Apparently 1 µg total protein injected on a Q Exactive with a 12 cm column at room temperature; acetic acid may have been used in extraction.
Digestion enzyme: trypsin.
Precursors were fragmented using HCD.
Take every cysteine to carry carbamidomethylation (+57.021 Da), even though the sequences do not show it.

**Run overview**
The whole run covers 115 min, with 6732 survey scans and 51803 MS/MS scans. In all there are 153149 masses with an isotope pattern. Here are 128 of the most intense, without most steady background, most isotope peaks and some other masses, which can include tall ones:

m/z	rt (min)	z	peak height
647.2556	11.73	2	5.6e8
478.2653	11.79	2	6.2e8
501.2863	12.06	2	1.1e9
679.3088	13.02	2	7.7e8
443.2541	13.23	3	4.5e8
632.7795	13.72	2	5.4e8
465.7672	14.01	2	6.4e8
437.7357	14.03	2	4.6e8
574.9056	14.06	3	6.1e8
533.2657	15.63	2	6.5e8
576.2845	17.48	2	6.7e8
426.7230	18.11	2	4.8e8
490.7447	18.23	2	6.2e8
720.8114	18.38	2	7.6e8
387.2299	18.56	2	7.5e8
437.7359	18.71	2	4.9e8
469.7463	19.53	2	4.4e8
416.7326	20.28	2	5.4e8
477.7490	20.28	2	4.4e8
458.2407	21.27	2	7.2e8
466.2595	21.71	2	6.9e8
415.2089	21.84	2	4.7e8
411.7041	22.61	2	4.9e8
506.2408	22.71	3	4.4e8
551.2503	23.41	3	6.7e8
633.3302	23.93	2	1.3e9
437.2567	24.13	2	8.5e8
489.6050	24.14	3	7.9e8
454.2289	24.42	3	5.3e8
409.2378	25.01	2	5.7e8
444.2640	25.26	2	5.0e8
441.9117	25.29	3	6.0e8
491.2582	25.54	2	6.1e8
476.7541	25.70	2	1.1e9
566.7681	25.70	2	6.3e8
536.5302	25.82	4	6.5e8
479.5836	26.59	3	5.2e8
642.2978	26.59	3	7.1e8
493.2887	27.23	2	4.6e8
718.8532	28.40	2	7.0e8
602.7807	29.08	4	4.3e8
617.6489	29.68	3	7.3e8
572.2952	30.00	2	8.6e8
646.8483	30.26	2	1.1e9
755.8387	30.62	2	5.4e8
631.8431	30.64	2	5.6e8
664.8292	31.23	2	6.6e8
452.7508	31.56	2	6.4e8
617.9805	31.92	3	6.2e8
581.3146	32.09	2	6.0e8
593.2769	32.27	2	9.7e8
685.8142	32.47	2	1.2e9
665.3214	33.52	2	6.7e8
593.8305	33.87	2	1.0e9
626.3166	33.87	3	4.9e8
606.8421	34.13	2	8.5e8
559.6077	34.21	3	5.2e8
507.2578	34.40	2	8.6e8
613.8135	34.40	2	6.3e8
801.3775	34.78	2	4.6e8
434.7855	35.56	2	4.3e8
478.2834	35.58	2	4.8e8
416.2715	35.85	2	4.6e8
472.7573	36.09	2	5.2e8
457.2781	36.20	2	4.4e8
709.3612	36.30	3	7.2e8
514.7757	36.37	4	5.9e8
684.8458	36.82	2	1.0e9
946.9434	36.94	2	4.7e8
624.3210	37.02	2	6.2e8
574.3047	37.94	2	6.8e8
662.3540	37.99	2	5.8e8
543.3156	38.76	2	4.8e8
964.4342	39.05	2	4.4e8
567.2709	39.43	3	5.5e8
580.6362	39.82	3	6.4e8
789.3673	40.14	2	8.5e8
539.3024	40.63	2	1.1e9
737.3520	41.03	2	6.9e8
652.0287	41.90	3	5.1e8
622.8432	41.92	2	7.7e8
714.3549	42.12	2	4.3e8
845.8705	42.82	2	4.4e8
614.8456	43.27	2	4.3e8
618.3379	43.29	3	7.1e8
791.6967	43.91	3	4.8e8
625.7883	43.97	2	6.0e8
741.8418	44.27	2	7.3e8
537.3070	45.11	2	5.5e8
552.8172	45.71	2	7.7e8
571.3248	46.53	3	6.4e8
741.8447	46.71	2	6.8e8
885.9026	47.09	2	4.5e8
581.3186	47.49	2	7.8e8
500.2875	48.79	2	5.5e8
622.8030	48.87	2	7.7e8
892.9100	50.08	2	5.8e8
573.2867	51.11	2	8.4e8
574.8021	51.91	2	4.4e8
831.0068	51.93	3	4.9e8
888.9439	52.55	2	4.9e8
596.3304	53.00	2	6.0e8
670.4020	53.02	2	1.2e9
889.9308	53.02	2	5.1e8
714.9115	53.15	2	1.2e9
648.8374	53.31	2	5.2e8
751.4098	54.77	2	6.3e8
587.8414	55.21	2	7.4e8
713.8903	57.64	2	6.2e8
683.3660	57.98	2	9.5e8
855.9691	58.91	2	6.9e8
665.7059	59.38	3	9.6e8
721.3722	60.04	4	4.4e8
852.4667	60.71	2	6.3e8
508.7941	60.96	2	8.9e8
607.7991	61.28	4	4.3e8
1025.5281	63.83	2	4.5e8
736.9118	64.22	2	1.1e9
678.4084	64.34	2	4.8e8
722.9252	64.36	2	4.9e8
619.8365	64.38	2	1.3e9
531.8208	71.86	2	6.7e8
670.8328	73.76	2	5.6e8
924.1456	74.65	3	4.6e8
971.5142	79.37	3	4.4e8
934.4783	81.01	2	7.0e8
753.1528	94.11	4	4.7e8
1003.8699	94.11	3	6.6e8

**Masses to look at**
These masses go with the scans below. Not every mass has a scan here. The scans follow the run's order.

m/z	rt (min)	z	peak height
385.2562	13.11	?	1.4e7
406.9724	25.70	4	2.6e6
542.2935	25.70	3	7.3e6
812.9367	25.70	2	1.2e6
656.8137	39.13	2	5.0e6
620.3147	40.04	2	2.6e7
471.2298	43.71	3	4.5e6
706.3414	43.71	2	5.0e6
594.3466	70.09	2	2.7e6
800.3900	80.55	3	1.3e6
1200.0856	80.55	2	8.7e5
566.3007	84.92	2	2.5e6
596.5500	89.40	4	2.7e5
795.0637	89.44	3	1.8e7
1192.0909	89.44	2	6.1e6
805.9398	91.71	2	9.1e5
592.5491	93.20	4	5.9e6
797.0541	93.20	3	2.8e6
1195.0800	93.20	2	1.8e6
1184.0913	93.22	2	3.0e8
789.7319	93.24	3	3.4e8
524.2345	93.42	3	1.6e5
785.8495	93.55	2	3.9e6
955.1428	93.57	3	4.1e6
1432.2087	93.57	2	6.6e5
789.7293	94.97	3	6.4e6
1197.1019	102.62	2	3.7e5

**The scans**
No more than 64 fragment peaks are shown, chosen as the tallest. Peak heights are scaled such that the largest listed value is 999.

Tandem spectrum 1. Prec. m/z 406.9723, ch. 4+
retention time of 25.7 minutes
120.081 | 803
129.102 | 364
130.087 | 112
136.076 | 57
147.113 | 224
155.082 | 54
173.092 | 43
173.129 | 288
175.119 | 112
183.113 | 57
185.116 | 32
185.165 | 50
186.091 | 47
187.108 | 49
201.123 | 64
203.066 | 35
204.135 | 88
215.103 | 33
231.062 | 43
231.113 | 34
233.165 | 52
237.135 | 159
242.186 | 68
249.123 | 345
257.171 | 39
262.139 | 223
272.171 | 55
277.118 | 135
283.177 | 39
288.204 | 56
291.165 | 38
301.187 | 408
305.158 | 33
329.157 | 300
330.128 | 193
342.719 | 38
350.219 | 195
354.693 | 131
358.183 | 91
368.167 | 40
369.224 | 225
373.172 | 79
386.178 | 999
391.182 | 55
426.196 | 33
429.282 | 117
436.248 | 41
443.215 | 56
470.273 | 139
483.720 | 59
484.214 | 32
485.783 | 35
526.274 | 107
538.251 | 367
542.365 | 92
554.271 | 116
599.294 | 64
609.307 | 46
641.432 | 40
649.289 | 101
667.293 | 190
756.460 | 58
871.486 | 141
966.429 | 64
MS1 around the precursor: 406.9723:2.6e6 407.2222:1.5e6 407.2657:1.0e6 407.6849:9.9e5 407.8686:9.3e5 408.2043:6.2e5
Annotated peaks:
ion	m/z
y1 +K	147.113
y2 +G	204.135
y3 +P	301.187
y4 +K	429.282
y5 +L	542.365
y6 +V	641.432
y7 +D	756.460
y8 +D	871.486
y8++	436.248
y8+++	291.165
y9++ +V	485.783
b3 +RGD	329.157
b4 +G	386.178
b6 +PA	554.271
y1-H2O	129.102
y1-NH3	130.087
y2-NH3	187.108
y3-H2O	283.177
b4-H2O	368.167
b10-H2O	966.429
b10-H2O++	483.720
b10-NH3++	484.214
a4	358.183
a6	526.274
int VDD	330.128
int DDVL	443.215
Leading candidate: RGDGPATVDDVLKPGK
Confidence: 99%
Could also be: none found

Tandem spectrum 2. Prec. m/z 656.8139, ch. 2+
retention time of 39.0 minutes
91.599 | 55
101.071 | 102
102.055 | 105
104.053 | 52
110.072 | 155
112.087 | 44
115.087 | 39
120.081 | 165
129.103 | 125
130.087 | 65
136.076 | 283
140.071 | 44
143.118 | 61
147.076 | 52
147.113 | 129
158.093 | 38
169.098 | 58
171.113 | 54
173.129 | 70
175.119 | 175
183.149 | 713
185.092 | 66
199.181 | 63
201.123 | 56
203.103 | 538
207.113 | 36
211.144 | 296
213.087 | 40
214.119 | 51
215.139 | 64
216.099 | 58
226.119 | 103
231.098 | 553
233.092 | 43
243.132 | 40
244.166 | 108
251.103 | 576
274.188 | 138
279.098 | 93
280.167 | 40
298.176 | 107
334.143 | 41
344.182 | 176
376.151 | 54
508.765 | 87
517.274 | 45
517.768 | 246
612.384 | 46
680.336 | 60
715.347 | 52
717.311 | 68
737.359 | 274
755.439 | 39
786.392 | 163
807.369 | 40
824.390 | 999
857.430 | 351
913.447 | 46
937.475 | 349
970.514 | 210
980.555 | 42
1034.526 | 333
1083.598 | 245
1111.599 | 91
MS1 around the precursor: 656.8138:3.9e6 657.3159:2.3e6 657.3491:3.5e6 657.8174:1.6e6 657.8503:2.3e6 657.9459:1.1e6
Annotated peaks:
ion	m/z
y1 +R	175.119
y2 +V	274.188
y4 +NE	517.274
y5 +Y	680.336
y6 +G	737.359
y7 +S	824.390
y8 +L	937.475
y9 +P	1034.526
y9++	517.768
b2 +DY	279.098
b3 +P	376.151
y1-NH3	158.093
y7-NH3	807.369
y9-H2O++	508.765
a2	251.103
int PLS-H2O	280.167
int PLS	298.176
E immonium	102.055
R-NH3 immonium	112.087
Y immonium	136.076
Leading candidate: DYPLSGYNEVR
Confidence: 99%
Could also be: none found

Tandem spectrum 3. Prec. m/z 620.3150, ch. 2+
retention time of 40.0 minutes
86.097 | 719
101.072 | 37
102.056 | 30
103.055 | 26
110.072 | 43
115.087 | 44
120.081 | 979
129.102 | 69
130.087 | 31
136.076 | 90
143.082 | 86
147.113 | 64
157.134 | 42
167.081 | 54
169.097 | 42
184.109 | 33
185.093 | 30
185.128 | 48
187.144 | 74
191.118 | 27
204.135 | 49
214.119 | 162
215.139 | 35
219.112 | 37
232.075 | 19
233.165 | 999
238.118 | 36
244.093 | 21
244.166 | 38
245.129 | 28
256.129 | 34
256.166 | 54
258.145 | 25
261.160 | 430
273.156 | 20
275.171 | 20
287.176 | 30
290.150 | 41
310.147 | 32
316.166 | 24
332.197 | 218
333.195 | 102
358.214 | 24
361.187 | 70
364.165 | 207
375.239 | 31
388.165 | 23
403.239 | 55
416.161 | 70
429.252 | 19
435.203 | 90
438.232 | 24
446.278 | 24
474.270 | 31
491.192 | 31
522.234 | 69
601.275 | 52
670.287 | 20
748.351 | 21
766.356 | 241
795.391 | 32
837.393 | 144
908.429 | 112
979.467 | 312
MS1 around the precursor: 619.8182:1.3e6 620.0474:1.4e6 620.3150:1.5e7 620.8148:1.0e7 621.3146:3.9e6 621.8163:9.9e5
Annotated peaks:
ion	m/z
y1 +K	147.113
y2 +G	204.135
y3 +C	364.165
y4 +A	435.203
y5 +S	522.234
y6++ +P	310.147
y7 +F	766.356
y8 +A	837.393
y9 +A	908.429
y10 +A	979.467
b2 +FI	261.160
b3 +A	332.197
b4 +A	403.239
b5 +A	474.270
y1-H2O	129.102
y1-NH3	130.087
y6-H2O	601.275
y7-H2O	748.351
a2	233.165
a4	375.239
a5	446.278
int AA-CO	115.087
int AA	143.082
int IA-CO	157.134
int PS-H2O	167.081
int PS	185.093
int IA	185.128
int AF-CO	191.118
int AAA	214.119
int AF	219.112
int AC	232.075
int PSA-H2O	238.118
int FP	245.129
int PSA	256.129
int IAA	256.166
int AAF	290.150
int AFP	316.166
int AAAF	361.187
int PSAC	416.161
L/I immonium	86.097
F immonium	120.081
Leading candidate: FIAAAFPSACGK
Confidence: 99%
Could also be: none found

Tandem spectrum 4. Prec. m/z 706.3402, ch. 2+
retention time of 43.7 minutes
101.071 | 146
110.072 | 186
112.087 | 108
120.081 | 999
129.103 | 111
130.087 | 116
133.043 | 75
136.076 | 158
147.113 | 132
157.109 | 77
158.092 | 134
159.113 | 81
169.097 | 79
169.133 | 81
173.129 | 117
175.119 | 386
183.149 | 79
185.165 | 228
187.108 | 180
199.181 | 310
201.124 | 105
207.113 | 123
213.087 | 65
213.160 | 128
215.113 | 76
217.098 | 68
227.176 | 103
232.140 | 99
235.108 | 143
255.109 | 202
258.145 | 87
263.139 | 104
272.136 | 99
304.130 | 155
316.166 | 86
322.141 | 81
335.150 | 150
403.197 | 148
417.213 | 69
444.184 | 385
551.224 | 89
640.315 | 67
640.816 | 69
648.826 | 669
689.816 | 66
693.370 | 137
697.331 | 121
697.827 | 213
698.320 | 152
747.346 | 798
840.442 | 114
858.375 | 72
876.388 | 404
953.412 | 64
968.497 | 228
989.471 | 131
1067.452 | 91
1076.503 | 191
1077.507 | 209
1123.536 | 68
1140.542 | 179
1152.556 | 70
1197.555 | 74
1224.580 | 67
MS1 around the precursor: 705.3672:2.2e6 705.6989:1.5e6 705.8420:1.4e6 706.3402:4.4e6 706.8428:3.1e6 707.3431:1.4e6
Annotated peaks:
ion	m/z
y1 +R	175.119
y2 +G	232.140
y6	693.370
y7 +F	840.442
y8 +Q	968.497
y10 +GD	1140.542
y11++ +R	648.826
b2 +DR	272.136
b4 +GD	444.184
b8	953.412
b9 +N	1067.452
y1-H2O	157.109
y1-NH3	158.092
y2-NH3	215.113
y11-NH3++	640.315
b2-NH3	255.109
precursor-H2O++	697.331
precursor-NH3++	697.827
int FS-CO	207.113
int FS-H2O	217.098
int FS	235.108
Q immonium	101.071
R-NH3 immonium	112.087
F immonium	120.081
y11-NH3++ iso1	640.816
Leading candidate: DRGDQFSFNLGR
Confidence: 99%
Could also be: none found

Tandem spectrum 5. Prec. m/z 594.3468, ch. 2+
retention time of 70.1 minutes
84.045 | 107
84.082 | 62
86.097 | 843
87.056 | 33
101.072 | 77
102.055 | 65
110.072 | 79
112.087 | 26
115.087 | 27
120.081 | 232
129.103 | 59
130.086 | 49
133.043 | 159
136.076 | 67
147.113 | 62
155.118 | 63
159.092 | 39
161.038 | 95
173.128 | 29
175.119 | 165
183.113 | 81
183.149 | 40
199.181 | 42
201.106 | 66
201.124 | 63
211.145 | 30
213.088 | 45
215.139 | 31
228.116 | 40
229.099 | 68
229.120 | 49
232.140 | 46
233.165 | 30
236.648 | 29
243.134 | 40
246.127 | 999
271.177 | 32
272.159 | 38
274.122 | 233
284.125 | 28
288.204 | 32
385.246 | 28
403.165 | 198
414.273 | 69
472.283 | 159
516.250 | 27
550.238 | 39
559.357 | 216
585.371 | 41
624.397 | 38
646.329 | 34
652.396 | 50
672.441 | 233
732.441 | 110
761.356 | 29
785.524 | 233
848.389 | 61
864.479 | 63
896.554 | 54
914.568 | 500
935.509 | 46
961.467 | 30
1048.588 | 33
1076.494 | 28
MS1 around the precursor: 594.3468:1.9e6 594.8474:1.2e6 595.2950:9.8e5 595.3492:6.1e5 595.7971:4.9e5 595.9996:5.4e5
Annotated peaks:
ion	m/z
y1 +R	175.119
y2 +I	288.204
y5 +SAL	559.357
y6 +L	672.441
y7 +L	785.524
y8 +E	914.568
b2 +CI	274.122
b3 +E	403.165
b4 +L	516.250
y2-NH3	271.177
y8-H2O	896.554
a1	133.043
a2	246.127
int LS-CO	173.128
int LS-H2O	183.113
int LS	201.124
int IE-CO	215.139
int IE	243.134
int LSA	272.159
int LLSA	385.246
E-H2O immonium	84.045
L/I immonium	86.097
E immonium	102.055
R-NH3 immonium	112.087
Leading candidate: CIELLSALIR
Confidence: 99%
Could also be: none found

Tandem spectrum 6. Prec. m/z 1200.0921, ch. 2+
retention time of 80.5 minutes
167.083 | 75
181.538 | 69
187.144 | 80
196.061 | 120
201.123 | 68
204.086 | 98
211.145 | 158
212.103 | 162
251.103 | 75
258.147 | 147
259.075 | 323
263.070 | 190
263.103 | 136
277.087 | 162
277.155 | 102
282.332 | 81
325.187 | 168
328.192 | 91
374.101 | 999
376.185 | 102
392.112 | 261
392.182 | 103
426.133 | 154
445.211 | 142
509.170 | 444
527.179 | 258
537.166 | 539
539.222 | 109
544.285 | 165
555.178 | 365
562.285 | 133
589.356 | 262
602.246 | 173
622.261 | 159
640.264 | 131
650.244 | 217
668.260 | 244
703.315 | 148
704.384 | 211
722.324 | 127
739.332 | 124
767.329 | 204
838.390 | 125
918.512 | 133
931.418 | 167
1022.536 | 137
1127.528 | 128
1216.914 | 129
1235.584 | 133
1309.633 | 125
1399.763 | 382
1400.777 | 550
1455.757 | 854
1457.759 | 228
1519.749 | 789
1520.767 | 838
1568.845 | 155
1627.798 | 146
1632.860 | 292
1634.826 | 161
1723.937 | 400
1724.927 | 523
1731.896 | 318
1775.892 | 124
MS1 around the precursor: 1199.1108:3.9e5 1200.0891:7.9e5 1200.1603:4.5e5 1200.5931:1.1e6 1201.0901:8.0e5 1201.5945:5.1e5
Annotated peaks:
ion	m/z
y5	589.356
y6 +D	704.384
y8 +TI	918.512
y11 +DM(+15.99)E	1309.633
y13 +PI	1519.749
y14 +L	1632.860
y15 +V	1731.896
b2 +EM(+15.99)	277.087
b3 +D	392.112
b4 +Y	555.178
b5 +I	668.260
b6 +V	767.329
y2-H2O	258.147
y13-CH4SO	1455.757
y14-CH4SO	1568.845
b2-H2O	259.075
b3-H2O	374.101
b4-H2O	537.166
b5-H2O	650.244
a4	527.179
a5	640.264
a6	739.332
int DYI	392.182
int M(+15.99)DY	426.133
int M(+15.99)DYI	539.222
int PIDM(+15.99)E	602.246
Leading candidate: EM(+15.99)DYIVLPIDM(+15.99)ETIDTLVEK
Confidence: 99%
Could also be: none found

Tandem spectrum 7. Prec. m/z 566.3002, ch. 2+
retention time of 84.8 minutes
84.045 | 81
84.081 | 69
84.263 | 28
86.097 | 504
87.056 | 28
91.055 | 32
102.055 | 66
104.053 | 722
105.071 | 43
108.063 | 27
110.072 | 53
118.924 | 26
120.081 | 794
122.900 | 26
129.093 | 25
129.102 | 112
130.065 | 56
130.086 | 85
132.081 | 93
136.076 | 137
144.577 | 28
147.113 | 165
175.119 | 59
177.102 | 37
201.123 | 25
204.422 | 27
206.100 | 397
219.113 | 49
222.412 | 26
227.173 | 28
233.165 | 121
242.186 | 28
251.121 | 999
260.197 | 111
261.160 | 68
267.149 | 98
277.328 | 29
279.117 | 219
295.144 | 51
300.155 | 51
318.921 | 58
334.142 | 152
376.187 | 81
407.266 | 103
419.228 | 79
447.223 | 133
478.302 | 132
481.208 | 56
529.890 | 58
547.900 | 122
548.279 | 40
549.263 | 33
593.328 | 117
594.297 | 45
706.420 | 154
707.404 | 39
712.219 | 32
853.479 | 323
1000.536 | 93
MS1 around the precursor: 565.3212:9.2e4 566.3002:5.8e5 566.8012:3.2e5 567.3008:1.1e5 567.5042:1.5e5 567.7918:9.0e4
Annotated peaks:
ion	m/z
y1 +K	147.113
y2 +L	260.197
y3 +F	407.266
y4 +A	478.302
y5 +D	593.328
y6 +L	706.420
y7 +F	853.479
y8 +F	1000.536
b2 +MF	279.117
y1-H2O	129.102
y1-NH3	130.086
y2-H2O	242.186
a2	251.121
int AF	219.113
int FL-CO	233.165
int FL	261.160
int FF-CO	267.149
int FF	295.144
int LDA	300.155
int DAF	334.142
int FLD	376.187
int FLDA	447.223
K-NH3 immonium	84.081
L/I immonium	86.097
M immonium	104.053
F immonium	120.081
Leading candidate: MFFLDAFLK
Confidence: 99%
Could also be: none found

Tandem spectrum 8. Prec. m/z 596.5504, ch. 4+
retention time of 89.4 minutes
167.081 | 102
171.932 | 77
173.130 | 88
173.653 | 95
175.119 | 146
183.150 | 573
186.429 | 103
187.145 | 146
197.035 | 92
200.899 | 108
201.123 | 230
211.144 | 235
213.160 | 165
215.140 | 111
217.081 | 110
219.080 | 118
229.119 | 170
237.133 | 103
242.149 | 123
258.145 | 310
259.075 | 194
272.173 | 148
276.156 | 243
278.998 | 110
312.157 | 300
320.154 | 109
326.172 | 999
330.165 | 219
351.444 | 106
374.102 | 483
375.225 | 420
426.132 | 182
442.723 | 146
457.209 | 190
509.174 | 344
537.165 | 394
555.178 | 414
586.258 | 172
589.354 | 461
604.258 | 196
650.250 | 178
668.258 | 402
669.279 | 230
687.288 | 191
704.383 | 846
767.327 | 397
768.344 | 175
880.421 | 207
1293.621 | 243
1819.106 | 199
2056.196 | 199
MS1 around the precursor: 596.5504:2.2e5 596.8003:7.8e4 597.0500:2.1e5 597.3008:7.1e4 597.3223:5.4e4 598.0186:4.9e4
Against scan 6, this peptide measures about 16.00 Da lighter. Shared peaks include that scan's b4, b5, b6, y5 and y6. Moved by the same mass: that scan's y11 to 1293.621.
Annotated peaks:
ion	m/z
y2 +EK	276.156
y3 +V	375.225
y5 +TL	589.354
y6 +D	704.383
y11	1293.621
b4	555.178
b5 +I	668.258
b6 +V	767.327
b7 +L	880.421
y2-H2O	258.145
b2-H2O	259.075
b3-H2O	374.102
b4-H2O	537.165
b5-CH4SO	604.258
b5-H2O	650.250
int LP-CO	183.150
int TI-CO	187.145
int ID-CO	201.123
int LP	211.144
int IV	213.160
int TI	215.140
int DT	217.081
int ID	229.119
int TID-H2O	312.157
int PID	326.172
int TID	330.165
int M(+15.99)DY	426.132
int PIDM	457.209
int PIDME	586.258
Leading candidate: EM(+15.99)DYIVLPIDMETIDTLVEK
Confidence: 90%
Could also be: none found

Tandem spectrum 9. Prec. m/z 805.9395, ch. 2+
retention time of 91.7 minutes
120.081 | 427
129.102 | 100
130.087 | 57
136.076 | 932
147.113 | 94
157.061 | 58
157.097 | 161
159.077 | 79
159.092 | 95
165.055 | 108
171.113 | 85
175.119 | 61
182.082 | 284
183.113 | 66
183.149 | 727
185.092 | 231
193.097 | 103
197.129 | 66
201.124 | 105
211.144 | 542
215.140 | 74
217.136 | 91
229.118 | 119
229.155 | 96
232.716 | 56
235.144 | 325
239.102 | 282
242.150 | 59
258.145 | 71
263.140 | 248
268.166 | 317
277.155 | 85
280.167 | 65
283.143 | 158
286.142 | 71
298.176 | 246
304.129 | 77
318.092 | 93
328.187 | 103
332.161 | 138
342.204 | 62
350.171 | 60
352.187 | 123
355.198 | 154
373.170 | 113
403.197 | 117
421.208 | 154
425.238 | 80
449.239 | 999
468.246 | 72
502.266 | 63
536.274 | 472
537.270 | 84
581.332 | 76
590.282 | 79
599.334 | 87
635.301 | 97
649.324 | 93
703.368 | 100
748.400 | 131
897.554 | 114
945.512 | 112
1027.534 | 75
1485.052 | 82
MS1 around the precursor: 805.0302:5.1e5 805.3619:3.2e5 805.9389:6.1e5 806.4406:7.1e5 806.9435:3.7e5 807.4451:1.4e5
Annotated peaks:
ion	m/z
y1 +Y	182.082
y2 +G	239.102
y3 +L	352.187
y4 +P	449.239
y5 +S	536.274
b2 +VY	263.140
b3 +S	350.171
b4 +A	421.208
b6 +VD	635.301
b3-H2O	332.161
b4-H2O	403.197
b5-H2O	502.266
a2	235.144
int SP-CO	157.097
int SA	159.077
int AV	171.113
int LS-H2O	183.113
int PL-CO	183.149
int SP	185.092
int LT-H2O	197.129
int LS	201.124
int PL	211.144
int LT	215.140
int DL	229.118
int SAV	258.145
int PLG	268.166
int LSP-H2O	280.167
int AVD	286.142
int LSP	298.176
int VDL	328.187
int DLL	342.204
int SPLG	355.198
int SAVD	373.170
Y immonium	136.076
Leading candidate: VYSAVDLLTLSPLGY
Confidence: 99%
Could also be: none found

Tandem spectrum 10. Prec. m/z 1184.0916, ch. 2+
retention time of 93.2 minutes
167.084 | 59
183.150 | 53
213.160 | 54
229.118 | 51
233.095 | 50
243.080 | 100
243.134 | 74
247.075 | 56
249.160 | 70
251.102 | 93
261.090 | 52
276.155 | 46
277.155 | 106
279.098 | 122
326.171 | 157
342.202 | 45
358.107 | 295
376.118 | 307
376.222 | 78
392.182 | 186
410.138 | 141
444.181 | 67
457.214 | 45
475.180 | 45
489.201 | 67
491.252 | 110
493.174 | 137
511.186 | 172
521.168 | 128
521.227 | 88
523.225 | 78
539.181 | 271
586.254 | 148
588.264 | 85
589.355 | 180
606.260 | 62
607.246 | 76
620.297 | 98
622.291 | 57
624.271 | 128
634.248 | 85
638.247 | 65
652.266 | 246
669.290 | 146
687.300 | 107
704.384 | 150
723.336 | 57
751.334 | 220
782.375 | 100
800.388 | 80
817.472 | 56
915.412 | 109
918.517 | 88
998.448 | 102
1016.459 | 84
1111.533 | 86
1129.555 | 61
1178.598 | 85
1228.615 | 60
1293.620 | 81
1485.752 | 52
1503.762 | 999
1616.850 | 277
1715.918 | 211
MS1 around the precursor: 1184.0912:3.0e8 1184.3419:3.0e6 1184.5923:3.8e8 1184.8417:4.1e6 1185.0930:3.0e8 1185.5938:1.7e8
Relative to scan 8, the neutral mass is about 16.00 Da lighter. Shared peaks include that scan's y2, y5, y6 and y11. Shifted by that mass: that scan's b4 to 539.181, b5 to 652.266, b6 to 751.334.
Annotated peaks:
ion	m/z
y2 +EK	276.155
y5 +TLV	589.355
y6 +D	704.384
y7 +I	817.472
y8 +T	918.517
y10 +ME	1178.598
y11 +D	1293.620
y13 +PI	1503.762
y14 +L	1616.850
y15 +V	1715.918
b2 +EM	261.090
b3 +D	376.118
b4 +Y	539.181
b5 +I	652.266
b6 +V	751.334
y13-H2O	1485.752
b2-H2O	243.080
b3-H2O	358.107
b4-H2O	521.168
a2	233.095
a4	511.186
a5	624.271
a6	723.336
int IV	213.160
int ID	229.118
int MD	247.075
int YI-CO	249.160
int DY-CO	251.102
int YI	277.155
int DY	279.098
int PID	326.171
int LVE	342.202
int YIV	376.222
int DYI	392.182
int MDY	410.138
int PIDM	457.214
int IDME	489.201
int DYIV	491.252
int MDYI	523.225
int PIDME	586.254
int PIDMET	687.300
Leading candidate: EMDYIVLPIDMETIDTLVEK
Confidence: 99%
Could also be: none found

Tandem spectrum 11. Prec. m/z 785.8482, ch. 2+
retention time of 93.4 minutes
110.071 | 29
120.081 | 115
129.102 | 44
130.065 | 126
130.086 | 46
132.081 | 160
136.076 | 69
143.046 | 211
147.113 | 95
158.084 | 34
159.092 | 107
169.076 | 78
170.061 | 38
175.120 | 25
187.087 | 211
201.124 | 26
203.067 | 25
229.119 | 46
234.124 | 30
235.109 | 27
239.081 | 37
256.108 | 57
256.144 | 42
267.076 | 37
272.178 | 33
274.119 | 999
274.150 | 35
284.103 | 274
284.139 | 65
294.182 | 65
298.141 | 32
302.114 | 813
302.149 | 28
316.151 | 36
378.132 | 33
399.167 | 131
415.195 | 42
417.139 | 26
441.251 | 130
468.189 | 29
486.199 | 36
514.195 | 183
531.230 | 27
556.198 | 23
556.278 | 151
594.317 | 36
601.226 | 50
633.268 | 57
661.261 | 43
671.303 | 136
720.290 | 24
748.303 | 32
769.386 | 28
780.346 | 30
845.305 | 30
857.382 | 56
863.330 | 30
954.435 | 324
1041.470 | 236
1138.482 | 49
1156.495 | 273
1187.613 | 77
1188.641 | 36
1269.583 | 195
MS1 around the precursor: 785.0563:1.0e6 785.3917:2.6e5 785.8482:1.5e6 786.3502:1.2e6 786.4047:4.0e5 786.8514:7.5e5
Annotated peaks:
ion	m/z
y1 +K	147.113
y2 +F	294.182
y3 +F	441.251
y4 +D	556.278
y5 +D	671.303
y6 +W	857.382
y7 +P	954.435
y8 +S	1041.470
y9 +D	1156.495
y10 +L	1269.583
b2 +DW	302.114
b3 +L	415.195
y1-H2O	129.102
y1-NH3	130.086
y9-H2O	1138.482
b2-H2O	284.103
a2	274.119
int LD-CO	201.124
int DS	203.067
int LD	229.119
int PW-CO	256.144
int PW	284.139
int LDS-H2O	298.141
int LDS	316.151
int DDF	378.132
int PWD	399.167
int WDD	417.139
int DSPW	486.199
int PWDD	514.195
int PWDDF	661.261
F immonium	120.081
W immonium	159.092
Leading candidate: DWLDSPWDDFFK
Confidence: 99%
Could also be: none found

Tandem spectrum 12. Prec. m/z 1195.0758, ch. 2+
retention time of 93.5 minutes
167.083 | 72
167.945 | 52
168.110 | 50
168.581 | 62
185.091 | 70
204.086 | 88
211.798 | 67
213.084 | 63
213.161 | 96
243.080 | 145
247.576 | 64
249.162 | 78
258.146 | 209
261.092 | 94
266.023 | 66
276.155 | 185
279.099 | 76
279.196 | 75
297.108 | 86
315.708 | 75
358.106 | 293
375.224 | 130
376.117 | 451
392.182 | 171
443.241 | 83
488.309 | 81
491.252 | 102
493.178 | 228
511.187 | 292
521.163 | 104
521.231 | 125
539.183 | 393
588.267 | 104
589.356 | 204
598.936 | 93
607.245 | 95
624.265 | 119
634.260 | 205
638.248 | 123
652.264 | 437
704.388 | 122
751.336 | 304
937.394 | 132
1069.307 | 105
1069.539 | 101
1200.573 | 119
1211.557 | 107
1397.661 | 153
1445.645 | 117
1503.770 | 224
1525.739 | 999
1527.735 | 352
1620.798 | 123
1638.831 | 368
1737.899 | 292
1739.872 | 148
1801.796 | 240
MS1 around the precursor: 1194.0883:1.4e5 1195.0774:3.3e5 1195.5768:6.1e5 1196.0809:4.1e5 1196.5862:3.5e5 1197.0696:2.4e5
Against scan 10, the neutral mass is about 21.97 Da heavier. Recurring here: scan 10's b2, b3, b4, b5, b6, y2, y5 and y6. Shifted by that mass: that scan's y10 to 1200.573, y13 to 1525.739, y14 to 1638.831, y15 to 1737.899.
Annotated peaks:
ion	m/z
y2 +EK	276.155
y3 +V	375.224
y4 +L	488.309
y5 +T	589.356
y6 +D	704.388
y9 +E(+21.98)TI	1069.539
y10 +M	1200.573
y13 +PID	1525.739
y14 +L	1638.831
y15 +V	1737.899
b2 +EM	261.092
b3 +D	376.117
b4 +Y	539.183
b5 +I	652.264
b6 +V	751.336
y2-H2O	258.146
y14-H2O	1620.798
b2-H2O	243.080
b3-H2O	358.106
b4-H2O	521.163
b5-H2O	634.260
a4	511.187
int IV	213.161
int DY	279.099
int DYI	392.182
int DYIV	491.252
Leading candidate: EMDYIVLPIDMETIDTLVEK plus a sodium ion in place of a proton (+21.982 Da), site not determined
Confidence: 90%
Could also be: none found

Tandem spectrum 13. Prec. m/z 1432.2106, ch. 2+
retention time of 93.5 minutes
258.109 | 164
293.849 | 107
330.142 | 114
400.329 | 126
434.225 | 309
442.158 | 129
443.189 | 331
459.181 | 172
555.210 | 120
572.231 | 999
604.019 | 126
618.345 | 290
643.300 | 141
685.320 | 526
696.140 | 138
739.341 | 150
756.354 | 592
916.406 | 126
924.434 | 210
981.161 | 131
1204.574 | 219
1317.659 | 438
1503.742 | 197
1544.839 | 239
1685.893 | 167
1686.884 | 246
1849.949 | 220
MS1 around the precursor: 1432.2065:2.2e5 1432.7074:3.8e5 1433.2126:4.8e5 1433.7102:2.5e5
Annotated peaks:
ion	m/z
y4	434.225
y6 +AI	618.345
y11	1204.574
y12 +L	1317.659
y16	1685.893
b4	443.189
b5 +E	572.231
b6 +L	685.320
b7 +A	756.354
b5-NH3	555.210
int QE	258.109
int SNQ	330.142
int SNQE	459.181
y16 iso1	1686.884
Leading candidate: (+42.01)-ASNQELACVYAALILQDDEVAITGEK
Confidence: 90%
Could also be: none found

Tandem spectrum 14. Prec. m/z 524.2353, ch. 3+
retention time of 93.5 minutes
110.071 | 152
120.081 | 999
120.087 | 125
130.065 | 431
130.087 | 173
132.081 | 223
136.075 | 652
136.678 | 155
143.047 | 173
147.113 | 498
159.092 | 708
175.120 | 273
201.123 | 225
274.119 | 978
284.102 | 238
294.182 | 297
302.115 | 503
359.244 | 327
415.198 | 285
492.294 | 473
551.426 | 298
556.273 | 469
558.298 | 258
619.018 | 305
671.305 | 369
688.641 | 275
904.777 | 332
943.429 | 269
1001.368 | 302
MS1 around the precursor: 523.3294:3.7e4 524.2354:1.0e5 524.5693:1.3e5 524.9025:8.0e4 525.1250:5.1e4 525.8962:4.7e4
Same neutral mass as scan 11, at another charge and at about the same time. Shared peaks include that scan's b2, b3, y1, y2, y4 and y5.
Annotated peaks:
ion	m/z
y1 +K	147.113
y2 +F	294.182
y4 +DF	556.273
y5 +D	671.305
b2 +DW	302.115
b3 +L	415.198
y1-NH3	130.087
b2-H2O	284.102
a2	274.119
F immonium	120.081
W immonium	159.092
Leading candidate: DWLDSPWDDFFK
Confidence: 99%
Could also be: none found

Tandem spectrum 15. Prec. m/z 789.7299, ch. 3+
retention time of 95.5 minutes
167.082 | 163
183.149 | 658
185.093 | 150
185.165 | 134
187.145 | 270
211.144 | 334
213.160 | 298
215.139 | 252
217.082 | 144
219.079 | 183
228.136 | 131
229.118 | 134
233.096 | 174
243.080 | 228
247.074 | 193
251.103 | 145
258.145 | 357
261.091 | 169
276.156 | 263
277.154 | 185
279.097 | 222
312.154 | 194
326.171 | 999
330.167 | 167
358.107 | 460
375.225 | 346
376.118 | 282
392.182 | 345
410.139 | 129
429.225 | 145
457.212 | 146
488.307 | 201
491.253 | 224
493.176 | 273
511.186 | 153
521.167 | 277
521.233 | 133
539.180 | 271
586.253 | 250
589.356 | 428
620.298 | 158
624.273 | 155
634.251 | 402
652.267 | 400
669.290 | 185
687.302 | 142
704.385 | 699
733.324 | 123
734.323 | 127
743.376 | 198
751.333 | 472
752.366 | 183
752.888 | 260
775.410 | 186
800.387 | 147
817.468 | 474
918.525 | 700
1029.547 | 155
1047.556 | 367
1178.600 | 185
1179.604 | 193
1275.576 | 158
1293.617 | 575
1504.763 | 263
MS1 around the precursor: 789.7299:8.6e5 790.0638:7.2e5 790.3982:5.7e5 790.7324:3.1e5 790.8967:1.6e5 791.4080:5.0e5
Same neutral mass as scan 10, at another charge, but 2 min later. Shared peaks include scan 10's b5, b6, y2, y5, y6, y7, y10 and y11.
Annotated peaks:
ion	m/z
y2 +EK	276.156
y3 +V	375.225
y4 +L	488.307
y5 +T	589.356
y6 +D	704.385
y7 +I	817.468
y9 +ET	1047.556
y10 +M	1178.600
y11 +D	1293.617
b2 +EM	261.091
b3 +D	376.118
b4 +Y	539.180
b5 +I	652.267
b6 +V	751.333
y2-H2O	258.145
y9-H2O	1029.547
y13-H2O++	743.376
b2-H2O	243.080
b3-H2O	358.107
b4-H2O	521.167
b5-H2O	634.251
b6-H2O	733.324
a2	233.096
a4	511.186
a5	624.273
int LP-CO	183.149
int IV-CO	185.165
int TI-CO	187.145
int LP	211.144
int IV	213.160
int TI	215.139
int DT	217.082
int MD-CO	219.079
int ID	229.118
int MD	247.074
int DY-CO	251.103
int YI	277.154
int DY	279.097
int TID-H2O	312.154
int PID	326.171
int TID	330.167
int DYI	392.182
int MDY	410.139
int PIDM	457.212
int DYIV	491.253
int PIDME	586.253
int PIDMET	687.302
y10 iso1	1179.604
Leading candidate: EMDYIVLPIDMETIDTLVEK
Confidence: 99%
Could also be: none found

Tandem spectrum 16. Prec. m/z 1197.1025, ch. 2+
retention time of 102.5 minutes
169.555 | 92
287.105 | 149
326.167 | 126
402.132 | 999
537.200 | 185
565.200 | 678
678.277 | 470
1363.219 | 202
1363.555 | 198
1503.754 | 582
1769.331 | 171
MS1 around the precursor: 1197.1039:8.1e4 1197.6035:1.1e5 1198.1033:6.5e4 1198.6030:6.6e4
Annotated peaks:
ion	m/z
y13	1503.754
b2 +(+26.02)-EM	287.105
b3 +D	402.132
b4 +Y	565.200
b5 +I	678.277
a4	537.200
Leading candidate: (+26.02)-EMDYIVLPIDMETIDTLVEK
Confidence: 40%
Could also be: none found

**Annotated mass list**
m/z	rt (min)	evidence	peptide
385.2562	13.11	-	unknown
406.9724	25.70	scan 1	RGDGPATVDDVLKPGK
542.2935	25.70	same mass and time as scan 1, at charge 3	RGDGPATVDDVLKPGK
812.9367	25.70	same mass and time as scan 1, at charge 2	RGDGPATVDDVLKPGK
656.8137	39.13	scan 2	DYPLSGYNEVR
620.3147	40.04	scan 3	FIAAAFPSACGK
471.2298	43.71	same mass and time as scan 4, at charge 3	DRGDQFSFNLGR
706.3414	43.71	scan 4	DRGDQFSFNLGR
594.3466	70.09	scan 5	CIELLSALIR
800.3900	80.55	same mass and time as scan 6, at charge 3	EM(+15.99)DYIVLPIDM(+15.99)ETIDTLVEK
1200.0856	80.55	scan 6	EM(+15.99)DYIVLPIDM(+15.99)ETIDTLVEK
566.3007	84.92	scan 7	MFFLDAFLK
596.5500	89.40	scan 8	EM(+15.99)DYIVLPIDMETIDTLVEK
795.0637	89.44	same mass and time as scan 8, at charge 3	EM(+15.99)DYIVLPIDMETIDTLVEK
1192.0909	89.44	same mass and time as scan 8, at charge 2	EM(+15.99)DYIVLPIDMETIDTLVEK
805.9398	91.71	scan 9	VYSAVDLLTLSPLGY
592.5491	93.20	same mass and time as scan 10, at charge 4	EMDYIVLPIDMETIDTLVEK
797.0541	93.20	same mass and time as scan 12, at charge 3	EMDYIVLPIDMETIDTLVEK + a sodium ion in place of a proton (+21.982 Da) (site open)
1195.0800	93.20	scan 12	EMDYIVLPIDMETIDTLVEK with a sodium ion in place of a proton (+21.982 Da); the site is not settled
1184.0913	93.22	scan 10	EMDYIVLPIDMETIDTLVEK
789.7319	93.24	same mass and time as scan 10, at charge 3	EMDYIVLPIDMETIDTLVEK
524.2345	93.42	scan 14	DWLDSPWDDFFK
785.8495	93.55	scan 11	DWLDSPWDDFFK
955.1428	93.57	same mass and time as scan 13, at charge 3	(+42.01)-ASNQELACVYAALILQDDEVAITGEK
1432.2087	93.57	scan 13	(+42.01)-ASNQELACVYAALILQDDEVAITGEK
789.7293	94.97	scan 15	EMDYIVLPIDMETIDTLVEK
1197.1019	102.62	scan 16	(+26.02)-EMDYIVLPIDMETIDTLVEK (only a guess)